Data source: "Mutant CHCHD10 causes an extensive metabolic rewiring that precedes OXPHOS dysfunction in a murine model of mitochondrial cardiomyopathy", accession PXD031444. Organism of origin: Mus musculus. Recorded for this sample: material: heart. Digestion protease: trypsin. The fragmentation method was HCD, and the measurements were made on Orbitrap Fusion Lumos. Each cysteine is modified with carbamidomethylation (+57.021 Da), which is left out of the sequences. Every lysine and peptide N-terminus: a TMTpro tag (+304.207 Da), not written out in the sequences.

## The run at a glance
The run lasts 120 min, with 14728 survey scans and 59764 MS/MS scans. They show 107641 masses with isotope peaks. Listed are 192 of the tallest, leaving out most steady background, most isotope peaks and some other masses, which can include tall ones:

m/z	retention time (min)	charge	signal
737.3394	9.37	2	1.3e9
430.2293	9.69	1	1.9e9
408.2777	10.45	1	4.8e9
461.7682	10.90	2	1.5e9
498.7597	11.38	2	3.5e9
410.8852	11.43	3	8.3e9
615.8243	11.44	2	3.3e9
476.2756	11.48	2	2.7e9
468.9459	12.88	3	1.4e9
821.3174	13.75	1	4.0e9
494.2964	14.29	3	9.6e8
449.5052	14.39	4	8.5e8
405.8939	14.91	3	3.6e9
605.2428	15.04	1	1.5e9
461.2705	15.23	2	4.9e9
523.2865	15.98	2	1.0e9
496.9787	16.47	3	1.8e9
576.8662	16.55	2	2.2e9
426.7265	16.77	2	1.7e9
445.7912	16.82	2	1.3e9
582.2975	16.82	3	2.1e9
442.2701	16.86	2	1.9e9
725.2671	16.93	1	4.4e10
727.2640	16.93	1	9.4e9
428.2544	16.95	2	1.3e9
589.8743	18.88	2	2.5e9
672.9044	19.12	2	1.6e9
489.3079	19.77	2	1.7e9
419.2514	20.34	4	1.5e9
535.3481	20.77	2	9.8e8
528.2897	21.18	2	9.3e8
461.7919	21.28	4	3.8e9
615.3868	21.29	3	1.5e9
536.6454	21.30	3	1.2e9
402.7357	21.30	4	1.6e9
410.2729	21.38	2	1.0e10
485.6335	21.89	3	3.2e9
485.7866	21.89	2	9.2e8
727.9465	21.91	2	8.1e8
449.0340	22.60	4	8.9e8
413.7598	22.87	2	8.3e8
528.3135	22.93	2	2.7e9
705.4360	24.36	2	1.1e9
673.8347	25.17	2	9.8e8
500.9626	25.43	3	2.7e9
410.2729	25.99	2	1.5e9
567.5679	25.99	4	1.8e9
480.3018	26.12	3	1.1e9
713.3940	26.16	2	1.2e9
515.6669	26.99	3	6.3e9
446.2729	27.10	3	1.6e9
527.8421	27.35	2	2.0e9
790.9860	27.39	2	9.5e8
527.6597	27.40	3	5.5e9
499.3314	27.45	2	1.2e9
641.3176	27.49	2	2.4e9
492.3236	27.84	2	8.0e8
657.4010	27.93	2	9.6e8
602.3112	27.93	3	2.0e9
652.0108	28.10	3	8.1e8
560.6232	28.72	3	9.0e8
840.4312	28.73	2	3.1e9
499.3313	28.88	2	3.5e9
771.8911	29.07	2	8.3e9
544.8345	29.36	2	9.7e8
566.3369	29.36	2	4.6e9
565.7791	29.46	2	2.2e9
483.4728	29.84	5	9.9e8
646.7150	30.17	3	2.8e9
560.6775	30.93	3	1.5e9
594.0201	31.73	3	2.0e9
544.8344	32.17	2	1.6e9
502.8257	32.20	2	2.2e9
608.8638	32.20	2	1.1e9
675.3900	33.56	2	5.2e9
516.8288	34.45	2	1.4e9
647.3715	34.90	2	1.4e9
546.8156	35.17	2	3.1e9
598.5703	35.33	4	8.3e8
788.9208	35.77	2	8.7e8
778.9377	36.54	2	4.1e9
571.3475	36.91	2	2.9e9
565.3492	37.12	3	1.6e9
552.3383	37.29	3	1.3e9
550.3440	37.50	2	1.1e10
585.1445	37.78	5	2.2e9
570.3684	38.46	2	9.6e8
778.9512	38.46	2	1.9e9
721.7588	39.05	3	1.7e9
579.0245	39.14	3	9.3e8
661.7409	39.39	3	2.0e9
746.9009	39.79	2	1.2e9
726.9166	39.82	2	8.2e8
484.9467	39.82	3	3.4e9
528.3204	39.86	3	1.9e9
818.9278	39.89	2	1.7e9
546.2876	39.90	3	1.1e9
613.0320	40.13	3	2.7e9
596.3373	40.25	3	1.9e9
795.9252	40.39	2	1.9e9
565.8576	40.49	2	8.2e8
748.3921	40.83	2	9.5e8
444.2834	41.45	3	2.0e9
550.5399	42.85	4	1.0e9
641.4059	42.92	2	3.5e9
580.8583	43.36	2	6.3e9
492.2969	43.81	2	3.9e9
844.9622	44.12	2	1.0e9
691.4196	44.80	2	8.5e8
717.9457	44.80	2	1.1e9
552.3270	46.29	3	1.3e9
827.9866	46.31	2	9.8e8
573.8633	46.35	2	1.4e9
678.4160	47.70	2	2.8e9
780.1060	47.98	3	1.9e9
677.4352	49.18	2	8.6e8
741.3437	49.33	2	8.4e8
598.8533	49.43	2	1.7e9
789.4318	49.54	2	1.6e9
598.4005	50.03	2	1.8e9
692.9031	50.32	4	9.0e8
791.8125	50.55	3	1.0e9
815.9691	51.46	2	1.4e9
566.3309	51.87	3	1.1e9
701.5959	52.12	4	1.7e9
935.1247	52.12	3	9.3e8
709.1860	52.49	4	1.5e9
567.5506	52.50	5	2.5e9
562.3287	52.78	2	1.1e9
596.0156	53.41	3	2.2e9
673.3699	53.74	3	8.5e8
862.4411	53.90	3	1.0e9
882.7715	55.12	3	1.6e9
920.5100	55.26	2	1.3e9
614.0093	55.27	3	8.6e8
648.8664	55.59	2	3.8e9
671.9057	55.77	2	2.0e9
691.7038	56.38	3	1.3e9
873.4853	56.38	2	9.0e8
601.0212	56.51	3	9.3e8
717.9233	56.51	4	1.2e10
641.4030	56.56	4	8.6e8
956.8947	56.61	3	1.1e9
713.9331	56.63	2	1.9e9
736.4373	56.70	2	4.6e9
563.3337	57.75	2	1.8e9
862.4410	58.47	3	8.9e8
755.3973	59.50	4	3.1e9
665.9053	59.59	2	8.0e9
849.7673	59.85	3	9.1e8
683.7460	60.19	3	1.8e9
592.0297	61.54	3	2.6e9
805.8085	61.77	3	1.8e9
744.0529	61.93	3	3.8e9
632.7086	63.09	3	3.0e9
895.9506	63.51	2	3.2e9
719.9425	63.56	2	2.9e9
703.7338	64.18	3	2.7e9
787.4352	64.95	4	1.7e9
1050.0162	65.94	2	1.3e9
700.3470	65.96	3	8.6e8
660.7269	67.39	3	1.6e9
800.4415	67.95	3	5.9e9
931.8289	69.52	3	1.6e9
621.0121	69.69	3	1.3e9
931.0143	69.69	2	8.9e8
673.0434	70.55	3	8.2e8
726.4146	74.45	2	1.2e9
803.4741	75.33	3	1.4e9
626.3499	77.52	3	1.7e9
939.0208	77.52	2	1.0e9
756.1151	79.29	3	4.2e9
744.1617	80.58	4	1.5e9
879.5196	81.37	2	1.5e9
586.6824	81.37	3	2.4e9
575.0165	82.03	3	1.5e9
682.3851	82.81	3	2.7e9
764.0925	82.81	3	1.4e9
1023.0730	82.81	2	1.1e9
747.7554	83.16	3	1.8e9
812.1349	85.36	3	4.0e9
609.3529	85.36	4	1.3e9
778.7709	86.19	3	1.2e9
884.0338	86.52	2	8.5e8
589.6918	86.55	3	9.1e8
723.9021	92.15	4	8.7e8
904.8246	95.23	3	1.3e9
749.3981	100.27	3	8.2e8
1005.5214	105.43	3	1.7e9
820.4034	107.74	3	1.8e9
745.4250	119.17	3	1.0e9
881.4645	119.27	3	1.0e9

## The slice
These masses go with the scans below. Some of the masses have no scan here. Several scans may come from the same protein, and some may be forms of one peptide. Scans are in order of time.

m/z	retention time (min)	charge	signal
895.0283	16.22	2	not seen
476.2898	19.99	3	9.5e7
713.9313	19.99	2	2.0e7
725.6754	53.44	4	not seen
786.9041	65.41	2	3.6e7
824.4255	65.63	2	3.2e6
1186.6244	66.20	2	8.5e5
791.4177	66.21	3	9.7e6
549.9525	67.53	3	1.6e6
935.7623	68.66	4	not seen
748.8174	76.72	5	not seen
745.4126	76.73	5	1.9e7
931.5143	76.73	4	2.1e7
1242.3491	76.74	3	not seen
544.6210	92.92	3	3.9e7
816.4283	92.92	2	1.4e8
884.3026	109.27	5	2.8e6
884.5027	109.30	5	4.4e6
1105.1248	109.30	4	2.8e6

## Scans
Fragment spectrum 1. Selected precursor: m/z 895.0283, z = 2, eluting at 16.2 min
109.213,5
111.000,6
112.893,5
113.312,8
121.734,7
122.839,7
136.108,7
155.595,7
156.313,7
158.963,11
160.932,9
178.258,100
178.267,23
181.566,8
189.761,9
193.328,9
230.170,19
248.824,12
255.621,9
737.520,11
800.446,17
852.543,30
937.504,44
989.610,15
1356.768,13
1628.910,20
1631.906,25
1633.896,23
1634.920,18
First choice: KDHGEYK (prob. 0.85)
Protein: Myomesin 2 (Myom2, Q14BI5)
Peak assignments: b(1) (737.52), y(4) (800.45), b(2) (852.54), y(5) (937.50), b(3) (989.61)

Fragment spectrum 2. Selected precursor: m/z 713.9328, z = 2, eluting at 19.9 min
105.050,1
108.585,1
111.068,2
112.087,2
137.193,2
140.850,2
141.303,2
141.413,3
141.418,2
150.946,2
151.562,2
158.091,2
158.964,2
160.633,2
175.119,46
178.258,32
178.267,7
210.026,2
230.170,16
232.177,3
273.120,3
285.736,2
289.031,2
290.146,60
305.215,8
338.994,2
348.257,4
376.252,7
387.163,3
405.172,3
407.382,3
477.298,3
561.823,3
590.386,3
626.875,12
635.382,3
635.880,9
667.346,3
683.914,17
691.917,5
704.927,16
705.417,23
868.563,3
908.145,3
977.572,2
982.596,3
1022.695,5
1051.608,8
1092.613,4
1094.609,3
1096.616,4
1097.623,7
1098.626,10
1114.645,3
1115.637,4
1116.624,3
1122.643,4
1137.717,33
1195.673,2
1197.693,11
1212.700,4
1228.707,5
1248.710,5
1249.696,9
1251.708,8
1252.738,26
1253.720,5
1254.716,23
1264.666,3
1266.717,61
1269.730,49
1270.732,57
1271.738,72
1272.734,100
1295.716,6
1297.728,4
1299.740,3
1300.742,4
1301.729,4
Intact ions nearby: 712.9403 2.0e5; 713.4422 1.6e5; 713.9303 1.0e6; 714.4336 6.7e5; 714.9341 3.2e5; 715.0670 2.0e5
First choice: ATLKDDR (prob. 0.99)
Protein: Myomesin 2 (Myom2, Q14BI5)
Peak assignments: immonium R-NH3 (112.09), y(1)-NH3 (158.09), y(1) (175.12), y(2)-NH3 (273.12), y(2) (290.15), whole tag (305.22), a(1) (348.26), b(1) (376.25), y(3)-H2O (387.16), y(3) (405.17), b(2) (477.30), b(3) (590.39), b(6)++ (626.88), p-H2O++ (704.93), p-NH3++ (705.42), b(4) (1022.70), y(6) (1051.61), b(5) (1137.72), b(6) (1252.74)

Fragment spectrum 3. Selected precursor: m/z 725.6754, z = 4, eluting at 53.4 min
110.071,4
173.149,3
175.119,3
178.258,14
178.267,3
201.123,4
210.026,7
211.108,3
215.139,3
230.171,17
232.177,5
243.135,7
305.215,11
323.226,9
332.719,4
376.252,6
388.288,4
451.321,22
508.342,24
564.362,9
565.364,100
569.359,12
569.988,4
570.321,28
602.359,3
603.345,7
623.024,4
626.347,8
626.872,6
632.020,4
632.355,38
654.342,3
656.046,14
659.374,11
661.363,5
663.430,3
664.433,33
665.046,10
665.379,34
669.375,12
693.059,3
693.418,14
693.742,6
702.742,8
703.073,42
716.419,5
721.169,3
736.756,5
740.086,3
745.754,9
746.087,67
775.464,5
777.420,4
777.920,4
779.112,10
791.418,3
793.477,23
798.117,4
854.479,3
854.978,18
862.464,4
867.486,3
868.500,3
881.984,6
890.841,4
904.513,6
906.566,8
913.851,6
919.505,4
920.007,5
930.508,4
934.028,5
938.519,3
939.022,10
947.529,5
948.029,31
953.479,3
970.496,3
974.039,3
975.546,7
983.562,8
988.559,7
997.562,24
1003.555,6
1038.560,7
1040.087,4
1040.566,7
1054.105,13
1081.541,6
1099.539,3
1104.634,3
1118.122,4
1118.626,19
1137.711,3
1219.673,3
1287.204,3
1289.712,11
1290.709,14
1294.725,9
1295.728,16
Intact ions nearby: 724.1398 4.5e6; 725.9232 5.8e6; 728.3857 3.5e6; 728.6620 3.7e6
Against scan 2, this peptide measures about 1472.82 Da heavier. Shared peaks include scan 2's b(1), b(5) and b(6)++.
First choice: ATLKDDRGQDVSVLEVGGK (prob. 0.99)
Protein: Myomesin 2 (Myom2, Q14BI5)
Peak assignments: int. TL (215.14), int. LE (243.14), whole tag (305.22), y(4)++ (332.72), b(1) (376.25), y(1) (451.32), y(2) (508.34), y(3) (565.36), b(5)++ (569.36), b(10)+++ (570.32), b(11)+++ (603.35), b(6)++ (626.87), b(12)+++ (632.36), y(4) (664.43), b(13)+++ (665.38), b(14)+++ (703.07), p-H2O++++ (721.17), b(15)+++ (746.09), y(5)-H2O (775.46), b(16)+++ (779.11), y(5) (793.48), b(17)+++ (798.12), b(10)++ (854.98), y(14)++ (881.98), b(11)++ (904.51), y(6) (906.57), b(12)-H2O++ (939.02), b(12)++ (948.03), b(13)-H2O++ (988.56), b(13)++ (997.56), b(14)++ (1054.11), b(15)++ (1118.63), b(5) (1137.71)

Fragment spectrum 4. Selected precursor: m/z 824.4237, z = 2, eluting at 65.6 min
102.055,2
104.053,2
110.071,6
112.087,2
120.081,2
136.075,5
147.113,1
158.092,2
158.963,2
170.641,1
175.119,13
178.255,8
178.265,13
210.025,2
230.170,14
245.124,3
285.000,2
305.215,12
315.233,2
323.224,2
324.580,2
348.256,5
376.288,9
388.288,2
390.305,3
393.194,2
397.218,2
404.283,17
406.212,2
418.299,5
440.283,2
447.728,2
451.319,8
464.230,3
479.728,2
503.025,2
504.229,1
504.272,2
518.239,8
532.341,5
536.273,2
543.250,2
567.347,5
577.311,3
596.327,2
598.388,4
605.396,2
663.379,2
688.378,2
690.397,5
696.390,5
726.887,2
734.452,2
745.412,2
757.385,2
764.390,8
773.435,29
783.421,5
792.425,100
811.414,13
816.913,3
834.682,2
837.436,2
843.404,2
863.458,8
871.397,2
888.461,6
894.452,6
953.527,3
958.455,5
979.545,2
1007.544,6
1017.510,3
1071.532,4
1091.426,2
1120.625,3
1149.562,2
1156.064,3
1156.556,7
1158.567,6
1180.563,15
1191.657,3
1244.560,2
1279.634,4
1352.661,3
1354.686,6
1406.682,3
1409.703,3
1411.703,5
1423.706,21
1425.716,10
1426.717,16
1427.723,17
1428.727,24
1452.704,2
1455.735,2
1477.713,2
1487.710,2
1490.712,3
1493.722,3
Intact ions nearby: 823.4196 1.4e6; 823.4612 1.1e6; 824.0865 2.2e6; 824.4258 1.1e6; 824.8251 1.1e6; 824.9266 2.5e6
First choice: VYEDM(ox)ILAMSR (prob. 0.99)
Protein: Myomesin 2 (Myom2, Q14BI5)
Peak assignments: immonium E (102.06), immonium M (104.05), immonium R-NH3 (112.09), immonium Y (136.08), y(1)-NH3 (158.09), y(1) (175.12), y(2)-NH3 (245.12), whole tag (305.22), a(1) (376.29), y(3) (393.19), b(1) (404.28), y(4) (464.23), b(2) (567.35), y(5) (577.31), y(6) (690.40), b(3) (696.39), y(7)-CH4SO (773.44), a(4) (783.42), p-CH4SO++ (792.43), b(4) (811.41), y(7) (837.44), y(8)-CH4SO (888.46), b(5)-CH4SO (894.45), b(5) (958.46), b(6)-CH4SO (1007.54), y(9)-CH4SO (1017.51), b(6) (1071.53), b(7)-CH4SO (1120.63), y(10)-CH4SO (1180.56), b(8)-CH4SO (1191.66), y(10) (1244.56), b(10)-H2O (1455.74)

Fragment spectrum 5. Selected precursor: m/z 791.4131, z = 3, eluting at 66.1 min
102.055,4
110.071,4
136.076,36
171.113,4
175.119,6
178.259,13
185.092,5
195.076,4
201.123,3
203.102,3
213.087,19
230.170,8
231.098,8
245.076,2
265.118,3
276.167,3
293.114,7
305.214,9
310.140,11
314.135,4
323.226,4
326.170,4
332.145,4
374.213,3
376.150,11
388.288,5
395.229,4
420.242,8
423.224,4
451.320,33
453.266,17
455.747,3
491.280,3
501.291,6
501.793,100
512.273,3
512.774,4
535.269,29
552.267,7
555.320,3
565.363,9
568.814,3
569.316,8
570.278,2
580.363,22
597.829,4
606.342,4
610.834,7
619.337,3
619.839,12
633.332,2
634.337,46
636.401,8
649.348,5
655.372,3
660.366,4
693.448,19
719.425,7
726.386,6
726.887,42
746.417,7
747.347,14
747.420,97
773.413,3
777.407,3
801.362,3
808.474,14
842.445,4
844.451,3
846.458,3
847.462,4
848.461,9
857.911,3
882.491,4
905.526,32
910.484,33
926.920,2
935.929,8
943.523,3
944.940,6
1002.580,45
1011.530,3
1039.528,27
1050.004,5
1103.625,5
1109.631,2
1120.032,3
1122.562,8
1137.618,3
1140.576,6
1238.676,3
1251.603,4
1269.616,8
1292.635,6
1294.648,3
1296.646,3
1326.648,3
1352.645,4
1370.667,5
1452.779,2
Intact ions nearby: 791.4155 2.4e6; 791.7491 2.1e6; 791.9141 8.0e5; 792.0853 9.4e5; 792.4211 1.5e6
First choice: DDVLYETETPPDLEK (prob. 0.90)
Protein: Myomesin 2 (Myom2, Q14BI5)
Peak assignments: immonium E (102.06), immonium Y (136.08), int. PD-CO (185.09), int. ET-CO (203.10), int. PD (213.09), int. ET (231.10), int. YE-CO (265.12), int. YE (293.11), whole tag (305.21), int. PPD (310.14), int. TET-H2O (314.14), int. PDL (326.17), int. TET (332.15), b(1) (420.24), int. PPDL (423.22), y(1) (451.32), y(5)++ (453.27), y(6)++ (501.79), b(2) (535.27), int. PPDLE (552.27), y(2) (580.36), a(3) (606.34), b(3) (634.34), y(3) (693.45), a(4) (719.43), b(4) (747.42), y(4) (808.47), a(5) (882.49), y(5) (905.53), b(5) (910.48), y(6) (1002.58), a(6) (1011.53), b(6) (1039.53), y(7) (1103.63), b(7)-H2O (1122.56), b(7) (1140.58), b(8)-H2O (1251.60), b(8) (1269.62), b(9)-H2O (1352.65), b(9) (1370.67)

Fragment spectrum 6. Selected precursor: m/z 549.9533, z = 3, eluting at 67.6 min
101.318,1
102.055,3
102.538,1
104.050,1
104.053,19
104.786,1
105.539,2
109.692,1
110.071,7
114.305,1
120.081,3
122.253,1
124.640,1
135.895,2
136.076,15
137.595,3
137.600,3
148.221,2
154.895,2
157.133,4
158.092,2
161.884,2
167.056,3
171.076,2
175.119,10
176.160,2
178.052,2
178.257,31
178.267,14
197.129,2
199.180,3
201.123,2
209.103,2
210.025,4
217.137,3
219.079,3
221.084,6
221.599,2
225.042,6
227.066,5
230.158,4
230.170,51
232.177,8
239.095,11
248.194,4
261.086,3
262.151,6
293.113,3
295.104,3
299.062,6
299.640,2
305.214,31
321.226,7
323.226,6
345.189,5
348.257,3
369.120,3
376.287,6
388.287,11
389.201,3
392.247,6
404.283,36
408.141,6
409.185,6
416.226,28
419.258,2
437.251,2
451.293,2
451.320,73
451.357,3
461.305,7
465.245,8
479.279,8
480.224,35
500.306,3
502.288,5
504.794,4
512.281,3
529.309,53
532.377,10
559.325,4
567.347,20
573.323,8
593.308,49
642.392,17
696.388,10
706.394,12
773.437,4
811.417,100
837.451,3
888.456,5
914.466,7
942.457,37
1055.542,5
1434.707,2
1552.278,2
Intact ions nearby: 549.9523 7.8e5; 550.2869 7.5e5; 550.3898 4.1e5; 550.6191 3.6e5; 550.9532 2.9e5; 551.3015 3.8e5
The same neutral mass as scan 4, at another charge, but 2 min later. A modification may sit on another residue here, which would move the fragments between the two sites. Shared peaks include scan 4's b(1), b(2), b(3), b(4) and y(1).
First choice: VYEDMILAM(ox)SR (prob. 0.99)
Protein: Myomesin 2 (Myom2, Q14BI5)
Peak assignments: immonium E (102.06), immonium M (104.05), immonium Y (136.08), y(1)-NH3 (158.09), y(1) (175.12), y(2) (262.15), whole tag (305.21), y(6)-NH3++ (345.19), a(1) (376.29), b(1) (404.28), int. YED (408.14), y(3) (409.19), y(4)-CH4SO (416.23), y(4) (480.22), y(5)-CH4SO (529.31), b(2) (567.35), y(5) (593.31), y(6)-CH4SO (642.39), b(3) (696.39), y(6) (706.39), y(7)-CH4SO (773.44), b(4) (811.42), y(8)-CH4SO (888.46), a(5) (914.47), b(5) (942.46), b(6) (1055.54)

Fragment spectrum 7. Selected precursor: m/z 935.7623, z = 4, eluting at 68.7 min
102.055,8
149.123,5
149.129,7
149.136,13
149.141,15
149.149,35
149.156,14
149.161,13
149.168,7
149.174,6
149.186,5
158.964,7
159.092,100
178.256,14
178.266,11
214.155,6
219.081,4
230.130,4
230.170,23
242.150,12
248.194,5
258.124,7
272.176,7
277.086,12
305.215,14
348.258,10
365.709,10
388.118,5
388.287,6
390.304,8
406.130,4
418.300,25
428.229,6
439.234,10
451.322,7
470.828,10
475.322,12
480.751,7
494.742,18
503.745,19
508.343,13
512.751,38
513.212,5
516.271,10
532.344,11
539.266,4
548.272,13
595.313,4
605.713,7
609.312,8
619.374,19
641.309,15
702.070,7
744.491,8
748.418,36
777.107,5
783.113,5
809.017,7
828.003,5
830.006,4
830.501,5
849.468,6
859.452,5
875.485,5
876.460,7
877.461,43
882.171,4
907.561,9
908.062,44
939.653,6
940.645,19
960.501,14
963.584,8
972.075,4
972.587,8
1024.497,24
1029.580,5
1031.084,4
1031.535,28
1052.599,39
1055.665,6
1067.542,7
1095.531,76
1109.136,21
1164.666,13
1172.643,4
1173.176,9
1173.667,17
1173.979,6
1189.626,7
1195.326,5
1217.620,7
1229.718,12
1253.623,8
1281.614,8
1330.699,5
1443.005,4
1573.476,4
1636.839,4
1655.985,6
First choice: IGGSEEM(ox)AWLQICEPTEKDKGK via the M+1 peak (prob. 0.99)
Protein: Myomesin 2 (Myom2, Q14BI5)
Peak assignments: immonium E (102.06), immonium W (159.09), int. LQ-CO (214.16), int. M(ox)A (219.08), int. AW-CO (230.13), int. LQ (242.15), int. AW (258.12), int. EM(ox) (277.09), whole tag (305.22), int. EEM(ox)-H2O (388.12), a(1) (390.30), int. EEM(ox) (406.13), b(1) (418.30), int. WLQ (428.23), y(1) (451.32), y(3)++ (470.83), b(2) (475.32), y(2) (508.34), b(3) (532.34), y(8)+++ (605.71), b(4) (619.37), y(10)+++ (702.07), y(5)++ (744.49), b(5) (748.42), y(6)++ (809.02), a(6) (849.47), b(6)-H2O (859.45), int. PTEKD (875.49), b(6) (877.46), y(14)+++ (882.17), y(8)++ (908.06), y(3) (940.65), b(7)-CH4SO (960.50), y(9)-H2O++ (963.58), y(9)++ (972.59), b(7) (1024.50), b(8)-CH4SO (1031.54), y(10)++ (1052.60), y(4) (1055.67), a(8) (1067.54), b(8) (1095.53), y(11)++ (1109.14), y(12)-NH3++ (1164.67), y(12)++ (1173.18), y(12)++ isotope (1173.67), b(9)-CH4SO (1217.62), y(13)++ (1229.72), a(9) (1253.62), b(9) (1281.61), b(10)-CH4SO (1330.70)

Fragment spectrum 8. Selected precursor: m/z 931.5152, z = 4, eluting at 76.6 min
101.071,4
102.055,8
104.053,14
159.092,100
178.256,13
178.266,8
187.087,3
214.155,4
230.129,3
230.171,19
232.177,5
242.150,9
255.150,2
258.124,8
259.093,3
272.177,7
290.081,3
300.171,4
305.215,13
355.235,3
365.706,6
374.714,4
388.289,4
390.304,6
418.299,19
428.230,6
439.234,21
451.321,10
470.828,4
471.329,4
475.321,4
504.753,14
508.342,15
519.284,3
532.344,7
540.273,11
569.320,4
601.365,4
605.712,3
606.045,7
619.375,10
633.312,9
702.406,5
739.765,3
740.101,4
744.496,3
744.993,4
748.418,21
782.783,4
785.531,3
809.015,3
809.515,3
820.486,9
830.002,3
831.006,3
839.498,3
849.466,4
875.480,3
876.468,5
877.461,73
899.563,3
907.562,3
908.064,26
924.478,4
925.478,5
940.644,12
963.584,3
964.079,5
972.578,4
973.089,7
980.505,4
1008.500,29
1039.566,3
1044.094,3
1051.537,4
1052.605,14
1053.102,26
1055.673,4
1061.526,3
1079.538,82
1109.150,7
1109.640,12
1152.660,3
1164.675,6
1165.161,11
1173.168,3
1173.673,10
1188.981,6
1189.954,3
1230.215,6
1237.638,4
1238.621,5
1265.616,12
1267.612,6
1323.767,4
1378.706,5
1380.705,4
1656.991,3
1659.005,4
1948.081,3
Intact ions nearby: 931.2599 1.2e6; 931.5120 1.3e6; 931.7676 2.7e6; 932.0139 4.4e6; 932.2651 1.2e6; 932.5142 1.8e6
First choice: IGGSEEMAWLQICEPTEKDKGK (prob. 0.99)
Protein: Myomesin 2 (Myom2, Q14BI5)
Peak assignments: immonium Q (101.07), immonium E (102.06), immonium M (104.05), immonium W (159.09), int. LQ-CO (214.16), int. AW-CO (230.13), int. LQ (242.15), int. AW (258.12), int. EE (259.09), int. WL-CO (272.18), int. CE (290.08), int. WL (300.17), whole tag (305.22), int. LQI (355.24), a(1) (390.30), b(1) (418.30), int. WLQ (428.23), y(1) (451.32), y(3)++ (470.83), y(3)++ isotope (471.33), b(2) (475.32), y(2) (508.34), b(3) (532.34), b(4)-H2O (601.37), y(8)+++ (605.71), y(8)+++ isotope (606.05), b(4) (619.38), y(11)+++ (739.77), y(11)+++ isotope (740.10), y(5)++ (744.50), y(5)++ isotope (744.99), b(5) (748.42), y(6)++ (809.02), y(6)++ isotope (809.52), a(6) (849.47), int. PTEKD (875.48), b(6) (877.46), y(8)++ (908.06), y(3) (940.64), y(9)-H2O++ (963.58), y(9)-NH3++ (964.08), y(9)++ (972.58), a(7) (980.51), b(7) (1008.50), y(10)-NH3++ (1044.09), a(8) (1051.54), y(10)++ (1052.61), y(10)++ isotope (1053.10), y(4) (1055.67), b(8)-H2O (1061.53), b(8) (1079.54), y(11)++ (1109.15), y(12)++ (1173.17), b(9) (1265.62), b(10) (1378.71)

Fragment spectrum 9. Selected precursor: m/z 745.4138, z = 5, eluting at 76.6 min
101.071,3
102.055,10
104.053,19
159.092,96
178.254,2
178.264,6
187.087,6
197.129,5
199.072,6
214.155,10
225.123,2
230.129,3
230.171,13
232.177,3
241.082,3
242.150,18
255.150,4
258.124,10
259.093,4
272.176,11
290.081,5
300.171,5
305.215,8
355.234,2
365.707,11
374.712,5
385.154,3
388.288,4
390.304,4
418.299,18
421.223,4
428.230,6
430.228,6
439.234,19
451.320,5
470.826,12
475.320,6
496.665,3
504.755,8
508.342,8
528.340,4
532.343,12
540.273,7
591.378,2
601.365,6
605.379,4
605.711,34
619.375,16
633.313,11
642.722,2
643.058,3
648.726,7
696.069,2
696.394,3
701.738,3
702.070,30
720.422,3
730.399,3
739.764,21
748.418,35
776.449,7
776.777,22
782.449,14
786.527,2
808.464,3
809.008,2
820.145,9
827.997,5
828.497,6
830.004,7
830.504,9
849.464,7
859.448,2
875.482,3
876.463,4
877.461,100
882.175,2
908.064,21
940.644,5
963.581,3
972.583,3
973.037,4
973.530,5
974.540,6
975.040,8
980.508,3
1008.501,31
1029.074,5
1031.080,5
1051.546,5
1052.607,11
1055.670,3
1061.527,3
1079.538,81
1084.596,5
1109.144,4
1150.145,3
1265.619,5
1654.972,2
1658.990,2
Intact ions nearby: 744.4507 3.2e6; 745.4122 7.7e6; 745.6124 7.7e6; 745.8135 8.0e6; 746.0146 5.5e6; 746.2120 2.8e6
Same neutral mass as scan 8, in a different charge state and at about the same time. Recurring here: scan 8's y(4), y(6)++, y(8)++, y(8)+++, y(9)++, y(10)++, y(11)++ and y(11)+++.
First choice: IGGSEEMAWLQICEPTEKDKGK (prob. 0.99)
Protein: Myomesin 2 (Myom2, Q14BI5)
Peak assignments: immonium Q (101.07), immonium E (102.06), immonium M (104.05), immonium W (159.09), int. LQ-CO (214.16), int. AW-CO (230.13), int. EE-H2O (241.08), int. LQ (242.15), int. AW (258.12), int. EE (259.09), int. WL-CO (272.18), int. CE (290.08), int. WL (300.17), whole tag (305.22), int. LQI (355.23), a(1) (390.30), b(1) (418.30), int. WLQ (428.23), y(1) (451.32), y(3)++ (470.83), b(2) (475.32), y(5)+++ (496.67), y(2) (508.34), y(4)++ (528.34), b(3) (532.34), a(4) (591.38), b(4)-H2O (601.37), y(8)+++ (605.71), b(4) (619.38), y(9)+++ (648.73), y(10)+++ (702.07), a(5) (720.42), y(11)+++ (739.76), b(5) (748.42), y(12)+++ (782.45), y(6)++ (809.01), y(13)+++ (820.15), a(6) (849.46), b(6)-H2O (859.45), int. PTEKD (875.48), b(6) (877.46), y(14)+++ (882.18), y(8)++ (908.06), y(3) (940.64), y(9)-H2O++ (963.58), y(9)++ (972.58), a(7) (980.51), b(7) (1008.50), a(8) (1051.55), y(10)++ (1052.61), y(4) (1055.67), b(8)-H2O (1061.53), b(8) (1079.54), y(11)++ (1109.14), b(9) (1265.62)

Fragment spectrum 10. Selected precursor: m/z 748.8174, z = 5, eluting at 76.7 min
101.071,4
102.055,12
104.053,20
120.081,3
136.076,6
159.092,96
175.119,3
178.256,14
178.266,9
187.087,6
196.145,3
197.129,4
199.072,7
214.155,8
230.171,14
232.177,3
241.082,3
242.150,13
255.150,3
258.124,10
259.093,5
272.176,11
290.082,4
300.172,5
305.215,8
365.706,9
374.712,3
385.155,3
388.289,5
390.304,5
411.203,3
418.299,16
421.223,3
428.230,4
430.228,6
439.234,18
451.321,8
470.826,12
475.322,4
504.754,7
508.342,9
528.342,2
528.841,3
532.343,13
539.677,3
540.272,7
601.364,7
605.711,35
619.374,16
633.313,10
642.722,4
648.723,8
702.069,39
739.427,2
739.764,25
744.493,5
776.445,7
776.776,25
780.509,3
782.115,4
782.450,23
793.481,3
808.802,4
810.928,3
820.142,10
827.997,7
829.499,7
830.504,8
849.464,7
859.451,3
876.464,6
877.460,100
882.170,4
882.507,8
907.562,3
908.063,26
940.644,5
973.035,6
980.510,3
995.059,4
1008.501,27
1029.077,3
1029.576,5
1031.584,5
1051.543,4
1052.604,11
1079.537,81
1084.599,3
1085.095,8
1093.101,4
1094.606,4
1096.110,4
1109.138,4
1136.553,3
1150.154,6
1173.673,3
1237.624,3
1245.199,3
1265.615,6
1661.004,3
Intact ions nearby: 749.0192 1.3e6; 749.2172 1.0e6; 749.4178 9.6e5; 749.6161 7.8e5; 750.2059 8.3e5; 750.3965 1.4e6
First choice: IGGSEEMAW(ox)LQICEPTEKDKGK via the M+1 peak (prob. 0.90)
Protein: Myomesin 2 (Myom2, Q14BI5)
Peak assignments: immonium Q (101.07), immonium E (102.06), immonium M (104.05), immonium W (159.09), int. LQ-CO (214.16), int. EE-H2O (241.08), int. LQ (242.15), int. EE (259.09), int. CE (290.08), whole tag (305.22), a(1) (390.30), b(1) (418.30), y(1) (451.32), y(3)++ (470.83), b(2) (475.32), y(2) (508.34), y(4)++ (528.34), y(4)++ isotope (528.84), b(3) (532.34), y(6)+++ (539.68), b(4)-H2O (601.36), y(8)+++ (605.71), b(4) (619.37), y(9)+++ (648.72), y(10)+++ (702.07), y(11)+++ (739.76), y(5)++ (744.49), y(12)+++ (782.45), y(13)+++ (820.14), a(6) (849.46), b(6)-H2O (859.45), b(6) (877.46), y(8)++ (908.06), y(3) (940.64), a(7) (980.51), b(7) (1008.50), a(8) (1051.54), y(10)++ (1052.60), b(8) (1079.54), y(11)++ (1109.14)

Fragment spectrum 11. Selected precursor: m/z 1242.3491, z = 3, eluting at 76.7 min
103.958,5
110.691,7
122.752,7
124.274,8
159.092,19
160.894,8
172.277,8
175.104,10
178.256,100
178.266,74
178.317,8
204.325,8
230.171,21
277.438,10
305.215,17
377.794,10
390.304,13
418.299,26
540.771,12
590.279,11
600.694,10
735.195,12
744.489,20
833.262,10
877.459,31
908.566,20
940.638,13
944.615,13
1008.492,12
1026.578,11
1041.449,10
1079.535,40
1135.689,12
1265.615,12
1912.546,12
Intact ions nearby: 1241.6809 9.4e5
First choice: IGGSEEMAWLQICEPTEKDKGK via the M+2 peak (prob. 0.85)
Protein: Myomesin 2 (Myom2, Q14BI5)
Peak assignments: immonium W (159.09), whole tag (305.22), a(1) (390.30), b(1) (418.30), y(5)++ (744.49), b(6) (877.46), y(3) (940.64), b(7) (1008.49), b(8) (1079.54), b(9) (1265.62)

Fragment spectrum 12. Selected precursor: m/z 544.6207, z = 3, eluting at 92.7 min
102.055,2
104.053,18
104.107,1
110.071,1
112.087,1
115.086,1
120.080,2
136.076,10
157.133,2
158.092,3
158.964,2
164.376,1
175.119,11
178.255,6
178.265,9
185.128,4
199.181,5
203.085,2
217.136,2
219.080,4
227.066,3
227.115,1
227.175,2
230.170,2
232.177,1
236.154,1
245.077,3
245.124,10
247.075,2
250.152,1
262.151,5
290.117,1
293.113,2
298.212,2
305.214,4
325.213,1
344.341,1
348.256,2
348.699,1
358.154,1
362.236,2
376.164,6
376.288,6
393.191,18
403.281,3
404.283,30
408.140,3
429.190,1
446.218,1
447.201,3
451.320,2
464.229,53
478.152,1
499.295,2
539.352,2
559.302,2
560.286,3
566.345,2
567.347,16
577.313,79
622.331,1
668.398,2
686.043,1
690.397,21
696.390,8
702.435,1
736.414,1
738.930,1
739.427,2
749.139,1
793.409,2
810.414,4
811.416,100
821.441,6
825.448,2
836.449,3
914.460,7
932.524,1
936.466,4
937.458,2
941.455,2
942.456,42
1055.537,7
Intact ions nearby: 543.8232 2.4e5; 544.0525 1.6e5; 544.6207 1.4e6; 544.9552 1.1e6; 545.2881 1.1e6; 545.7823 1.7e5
Against scan 4, this peptide measures about 15.99 Da lighter. Shared peaks include scan 4's b(2), b(3), b(4), y(1), y(3), y(4), y(5) and y(6). Shifted by that mass: that scan's b(5) to 942.46, b(6) to 1055.54, y(7) to 821.44.
First choice: VYEDMILAMSR (prob. 0.99)
Protein: Myomesin 2 (Myom2, Q14BI5)
Peak assignments: immonium E (102.06), immonium M (104.05), immonium R-NH3 (112.09), immonium Y (136.08), int. LA-CO (157.13), y(1)-NH3 (158.09), y(1) (175.12), int. LA (185.13), int. IL-CO (199.18), int. AM (203.09), int. MS (219.08), int. ED-H2O (227.07), int. IL (227.18), int. ED (245.08), y(2)-NH3 (245.12), int. DM (247.08), y(2) (262.15), int. AMS (290.12), int. YE (293.11), int. ILA (298.21), whole tag (305.21), y(3)-NH3 (376.16), a(1) (376.29), y(3) (393.19), b(1) (404.28), int. YED (408.14), y(4)-H2O (446.22), y(4)-NH3 (447.20), y(4) (464.23), a(2) (539.35), y(5)-H2O (559.30), y(5)-NH3 (560.29), b(2) (567.35), y(5) (577.31), a(3) (668.40), y(6) (690.40), b(3) (696.39), b(4)-H2O (793.41), b(4) (811.42), y(7) (821.44), a(5) (914.46), y(8) (936.47), b(5) (942.46), b(6) (1055.54)

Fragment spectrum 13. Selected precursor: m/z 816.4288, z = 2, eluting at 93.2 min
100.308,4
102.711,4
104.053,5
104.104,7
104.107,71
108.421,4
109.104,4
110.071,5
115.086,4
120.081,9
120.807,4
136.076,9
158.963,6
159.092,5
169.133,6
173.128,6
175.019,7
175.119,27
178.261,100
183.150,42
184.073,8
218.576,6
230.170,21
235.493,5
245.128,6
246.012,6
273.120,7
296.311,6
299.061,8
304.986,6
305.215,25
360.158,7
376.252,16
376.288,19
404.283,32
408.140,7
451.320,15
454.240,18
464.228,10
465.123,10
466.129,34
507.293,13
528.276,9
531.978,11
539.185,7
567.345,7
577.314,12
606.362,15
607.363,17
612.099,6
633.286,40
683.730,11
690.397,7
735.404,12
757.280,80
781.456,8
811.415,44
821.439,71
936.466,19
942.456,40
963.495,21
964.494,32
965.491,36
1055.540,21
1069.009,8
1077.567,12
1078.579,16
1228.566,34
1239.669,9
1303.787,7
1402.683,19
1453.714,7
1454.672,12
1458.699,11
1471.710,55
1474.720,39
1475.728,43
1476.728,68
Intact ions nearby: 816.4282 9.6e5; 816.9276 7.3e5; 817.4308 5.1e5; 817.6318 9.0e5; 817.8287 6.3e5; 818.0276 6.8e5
Same neutral mass as scan 12, in a different charge state and at about the same time. Recurring here: scan 12's b(5), b(6), y(1), y(4), y(5), y(6), y(7) and y(8).
First choice: VYEDMILAMSR (prob. 0.99)
Protein: Myomesin 2 (Myom2, Q14BI5)
Peak assignments: immonium M (104.05), immonium Y (136.08), y(1) (175.12), y(2)-NH3 (245.13), whole tag (305.22), int. DMI (360.16), a(1) (376.29), b(1) (404.28), int. YED (408.14), y(4) (464.23), b(2) (567.35), y(5) (577.31), y(6) (690.40), b(4) (811.42), y(7) (821.44), y(8) (936.47), b(5) (942.46), b(6) (1055.54), y(10) (1228.57), b(8) (1239.67)

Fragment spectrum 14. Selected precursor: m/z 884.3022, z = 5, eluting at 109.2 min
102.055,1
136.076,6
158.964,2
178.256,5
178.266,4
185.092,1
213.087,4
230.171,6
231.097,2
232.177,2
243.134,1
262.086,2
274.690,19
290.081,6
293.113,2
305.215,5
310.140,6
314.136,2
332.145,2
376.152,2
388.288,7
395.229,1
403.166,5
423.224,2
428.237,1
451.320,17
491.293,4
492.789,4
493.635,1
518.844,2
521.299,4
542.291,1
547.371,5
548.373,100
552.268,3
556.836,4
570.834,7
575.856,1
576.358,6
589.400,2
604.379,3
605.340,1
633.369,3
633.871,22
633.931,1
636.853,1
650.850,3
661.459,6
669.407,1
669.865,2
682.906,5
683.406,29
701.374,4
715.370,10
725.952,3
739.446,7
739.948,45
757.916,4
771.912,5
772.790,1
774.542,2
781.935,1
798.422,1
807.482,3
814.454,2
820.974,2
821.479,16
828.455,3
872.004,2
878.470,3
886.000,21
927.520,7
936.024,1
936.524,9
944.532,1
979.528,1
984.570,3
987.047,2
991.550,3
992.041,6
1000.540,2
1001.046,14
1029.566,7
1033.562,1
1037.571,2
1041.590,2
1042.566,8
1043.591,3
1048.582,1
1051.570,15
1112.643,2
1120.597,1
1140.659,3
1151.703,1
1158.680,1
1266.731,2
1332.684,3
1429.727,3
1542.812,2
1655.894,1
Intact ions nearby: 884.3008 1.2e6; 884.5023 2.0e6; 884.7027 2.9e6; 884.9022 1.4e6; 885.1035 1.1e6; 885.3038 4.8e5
First choice: WLKDDVLYETETPPDLEKGVCELLIPK (prob. 0.99)
Protein: Myomesin 2 (Myom2, Q14BI5)
Peak assignments: immonium E (102.06), immonium Y (136.08), int. PD-CO (185.09), int. PD (213.09), int. ET (231.10), int. LE (243.13), int. CE-CO (262.09), y(2)++ (274.69), int. CE (290.08), int. YE (293.11), whole tag (305.22), int. PPD (310.14), int. TET-H2O (314.14), int. TET (332.15), int. CEL (403.17), int. PPDL (423.22), y(1) (451.32), b(1) (491.29), b(3)++ (518.84), y(2) (548.37), int. PPDLE (552.27), b(4)++ (576.36), int. KGV (589.40), b(2) (604.38), b(5)++ (633.87), y(3) (661.46), b(6)++ (683.41), b(7)++ (739.95), y(15)+++ (772.79), y(4) (774.54), b(8)++ (821.48), b(9)++ (886.00), b(10)-H2O++ (927.52), b(10)++ (936.52), int. PDLEKG (944.53), int. PPDLEK (984.57), b(11)-H2O++ (992.04), b(11)++ (1001.05), b(12)-H2O++ (1042.57), b(12)++ (1051.57), b(4) (1151.70), y(15)++ (1158.68), b(5) (1266.73)

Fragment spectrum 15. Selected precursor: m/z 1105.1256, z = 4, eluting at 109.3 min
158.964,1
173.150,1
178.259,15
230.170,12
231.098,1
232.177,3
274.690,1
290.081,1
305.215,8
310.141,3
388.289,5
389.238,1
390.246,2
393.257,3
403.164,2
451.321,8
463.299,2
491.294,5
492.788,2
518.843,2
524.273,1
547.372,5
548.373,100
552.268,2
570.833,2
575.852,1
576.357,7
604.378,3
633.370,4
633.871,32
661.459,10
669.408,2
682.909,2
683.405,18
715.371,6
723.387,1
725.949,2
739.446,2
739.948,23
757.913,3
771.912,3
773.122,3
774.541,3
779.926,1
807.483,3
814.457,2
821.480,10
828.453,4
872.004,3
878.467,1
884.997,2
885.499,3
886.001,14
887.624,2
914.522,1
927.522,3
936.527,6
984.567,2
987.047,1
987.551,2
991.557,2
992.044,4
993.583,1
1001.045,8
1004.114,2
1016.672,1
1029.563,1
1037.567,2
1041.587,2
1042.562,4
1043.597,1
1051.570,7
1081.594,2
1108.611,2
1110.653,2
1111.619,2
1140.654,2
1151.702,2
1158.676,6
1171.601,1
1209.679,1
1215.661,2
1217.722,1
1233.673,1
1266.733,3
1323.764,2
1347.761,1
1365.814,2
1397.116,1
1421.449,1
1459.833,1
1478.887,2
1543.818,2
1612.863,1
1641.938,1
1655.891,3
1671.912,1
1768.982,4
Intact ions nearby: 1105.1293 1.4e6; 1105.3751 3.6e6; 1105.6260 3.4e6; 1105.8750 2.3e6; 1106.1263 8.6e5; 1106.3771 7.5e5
Same neutral mass as scan 14, in a different charge state and at about the same time. Recurring here: that scan's b(11)++, b(12)++, y(1), y(2), y(2)++, y(3), y(4) and y(15)++.
First choice: WLKDDVLYETETPPDLEKGVCELLIPK (prob. 0.99)
Protein: Myomesin 2 (Myom2, Q14BI5)
Peak assignments: int. ET (231.10), y(2)++ (274.69), int. CE (290.08), whole tag (305.22), int. PPD (310.14), int. CEL (403.16), y(1) (451.32), a(1) (463.30), b(1) (491.29), b(3)++ (518.84), y(2) (548.37), int. PPDLE (552.27), b(4)++ (576.36), b(2) (604.38), b(5)++ (633.87), y(3) (661.46), b(6)++ (683.41), b(7)++ (739.95), y(4) (774.54), b(8)++ (821.48), b(9)++ (886.00), y(5) (887.62), b(10)-H2O++ (927.52), b(10)++ (936.53), int. PPDLEK (984.57), b(11)-H2O++ (992.04), b(11)++ (1001.05), y(12)++ (1004.11), y(6) (1016.67), b(12)-H2O++ (1042.56), b(12)++ (1051.57), b(4) (1151.70), y(15)++ (1158.68), b(5) (1266.73), b(6) (1365.81), b(7) (1478.89), b(8) (1641.94)

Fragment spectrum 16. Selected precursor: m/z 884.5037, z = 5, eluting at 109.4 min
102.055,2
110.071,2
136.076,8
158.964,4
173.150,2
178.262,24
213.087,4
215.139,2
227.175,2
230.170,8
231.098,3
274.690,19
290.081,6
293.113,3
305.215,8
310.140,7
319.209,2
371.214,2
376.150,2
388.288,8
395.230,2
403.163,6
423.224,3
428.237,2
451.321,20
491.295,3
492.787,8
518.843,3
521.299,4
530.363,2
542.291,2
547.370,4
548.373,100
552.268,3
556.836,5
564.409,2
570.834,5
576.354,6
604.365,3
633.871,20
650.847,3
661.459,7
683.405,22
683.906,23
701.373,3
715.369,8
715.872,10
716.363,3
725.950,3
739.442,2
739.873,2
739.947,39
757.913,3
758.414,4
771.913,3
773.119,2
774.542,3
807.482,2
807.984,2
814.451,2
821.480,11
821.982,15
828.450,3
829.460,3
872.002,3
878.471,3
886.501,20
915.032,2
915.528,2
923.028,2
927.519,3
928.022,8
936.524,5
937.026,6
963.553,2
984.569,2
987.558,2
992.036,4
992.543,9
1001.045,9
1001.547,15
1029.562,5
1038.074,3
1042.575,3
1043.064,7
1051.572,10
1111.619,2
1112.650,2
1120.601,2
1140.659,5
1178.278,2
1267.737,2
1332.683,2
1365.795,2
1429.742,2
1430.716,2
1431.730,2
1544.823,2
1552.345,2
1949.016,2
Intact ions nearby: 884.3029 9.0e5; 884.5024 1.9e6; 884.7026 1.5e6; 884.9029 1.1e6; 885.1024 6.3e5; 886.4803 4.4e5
First choice: WLKDDVLYETETPPDLEKGVCELLIPK via the M+1 peak (prob. 0.99)
Protein: Myomesin 2 (Myom2, Q14BI5)
Peak assignments: immonium E (102.06), immonium Y (136.08), int. PD (213.09), int. LL (227.18), int. ET (231.10), y(2)++ (274.69), int. CE (290.08), int. YE (293.11), whole tag (305.22), int. PPD (310.14), int. CEL (403.16), int. PPDL (423.22), y(1) (451.32), b(1) (491.30), b(3)++ (518.84), y(2)-H2O (530.36), y(2) (548.37), int. PPDLE (552.27), b(4)++ (576.35), b(5)++ (633.87), y(3) (661.46), b(6)++ (683.41), b(6)++ isotope (683.91), b(7)++ (739.95), y(4) (774.54), b(8)++ (821.48), b(8)++ isotope (821.98), b(10)-H2O++ (927.52), b(10)-H2O++ isotope (928.02), b(10)++ (936.52), b(10)++ isotope (937.03), int. PPDLEK (984.57), b(11)-H2O++ (992.04), b(11)-H2O++ isotope (992.54), b(11)++ (1001.05), b(11)++ isotope (1001.55), b(12)-NH3++ (1043.06), b(12)++ (1051.57), b(6) (1365.80)

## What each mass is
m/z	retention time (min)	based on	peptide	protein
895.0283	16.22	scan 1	KDHGEYK	Myom2
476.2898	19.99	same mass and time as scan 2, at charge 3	ATLKDDR	Myom2
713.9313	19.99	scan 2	ATLKDDR	Myom2
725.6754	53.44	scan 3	ATLKDDRGQDVSVLEVGGK	Myom2
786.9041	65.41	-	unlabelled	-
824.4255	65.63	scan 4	VYEDM(ox)ILAMSR	Myom2
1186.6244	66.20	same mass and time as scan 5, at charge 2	DDVLYETETPPDLEK	Myom2
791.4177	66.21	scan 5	DDVLYETETPPDLEK	Myom2
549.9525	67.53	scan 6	VYEDMILAM(ox)SR	Myom2
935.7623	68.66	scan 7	IGGSEEM(ox)AWLQICEPTEKDKGK via the M+1 peak	Myom2
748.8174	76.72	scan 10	IGGSEEMAW(ox)LQICEPTEKDKGK via the M+1 peak	Myom2
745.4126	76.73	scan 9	IGGSEEMAWLQICEPTEKDKGK	Myom2
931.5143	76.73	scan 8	IGGSEEMAWLQICEPTEKDKGK	Myom2
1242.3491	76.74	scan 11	IGGSEEMAWLQICEPTEKDKGK via the M+2 peak	Myom2
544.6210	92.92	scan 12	VYEDMILAMSR	Myom2
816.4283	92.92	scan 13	VYEDMILAMSR	Myom2
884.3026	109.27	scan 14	WLKDDVLYETETPPDLEKGVCELLIPK	Myom2
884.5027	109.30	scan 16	WLKDDVLYETETPPDLEKGVCELLIPK via the M+1 peak	Myom2
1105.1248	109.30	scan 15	WLKDDVLYETETPPDLEKGVCELLIPK	Myom2

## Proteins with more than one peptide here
- Scans 1, 2, 3, 4, 5, 6, 7, 8, 9, 10, 11, 12, 13, 14, 15 and 16: 7 peptides of Myomesin 2 (Myom2, Q14BI5). These scans cover residues 1163-1189, 1193-1229 and 1279-1300 of its 1463 residues.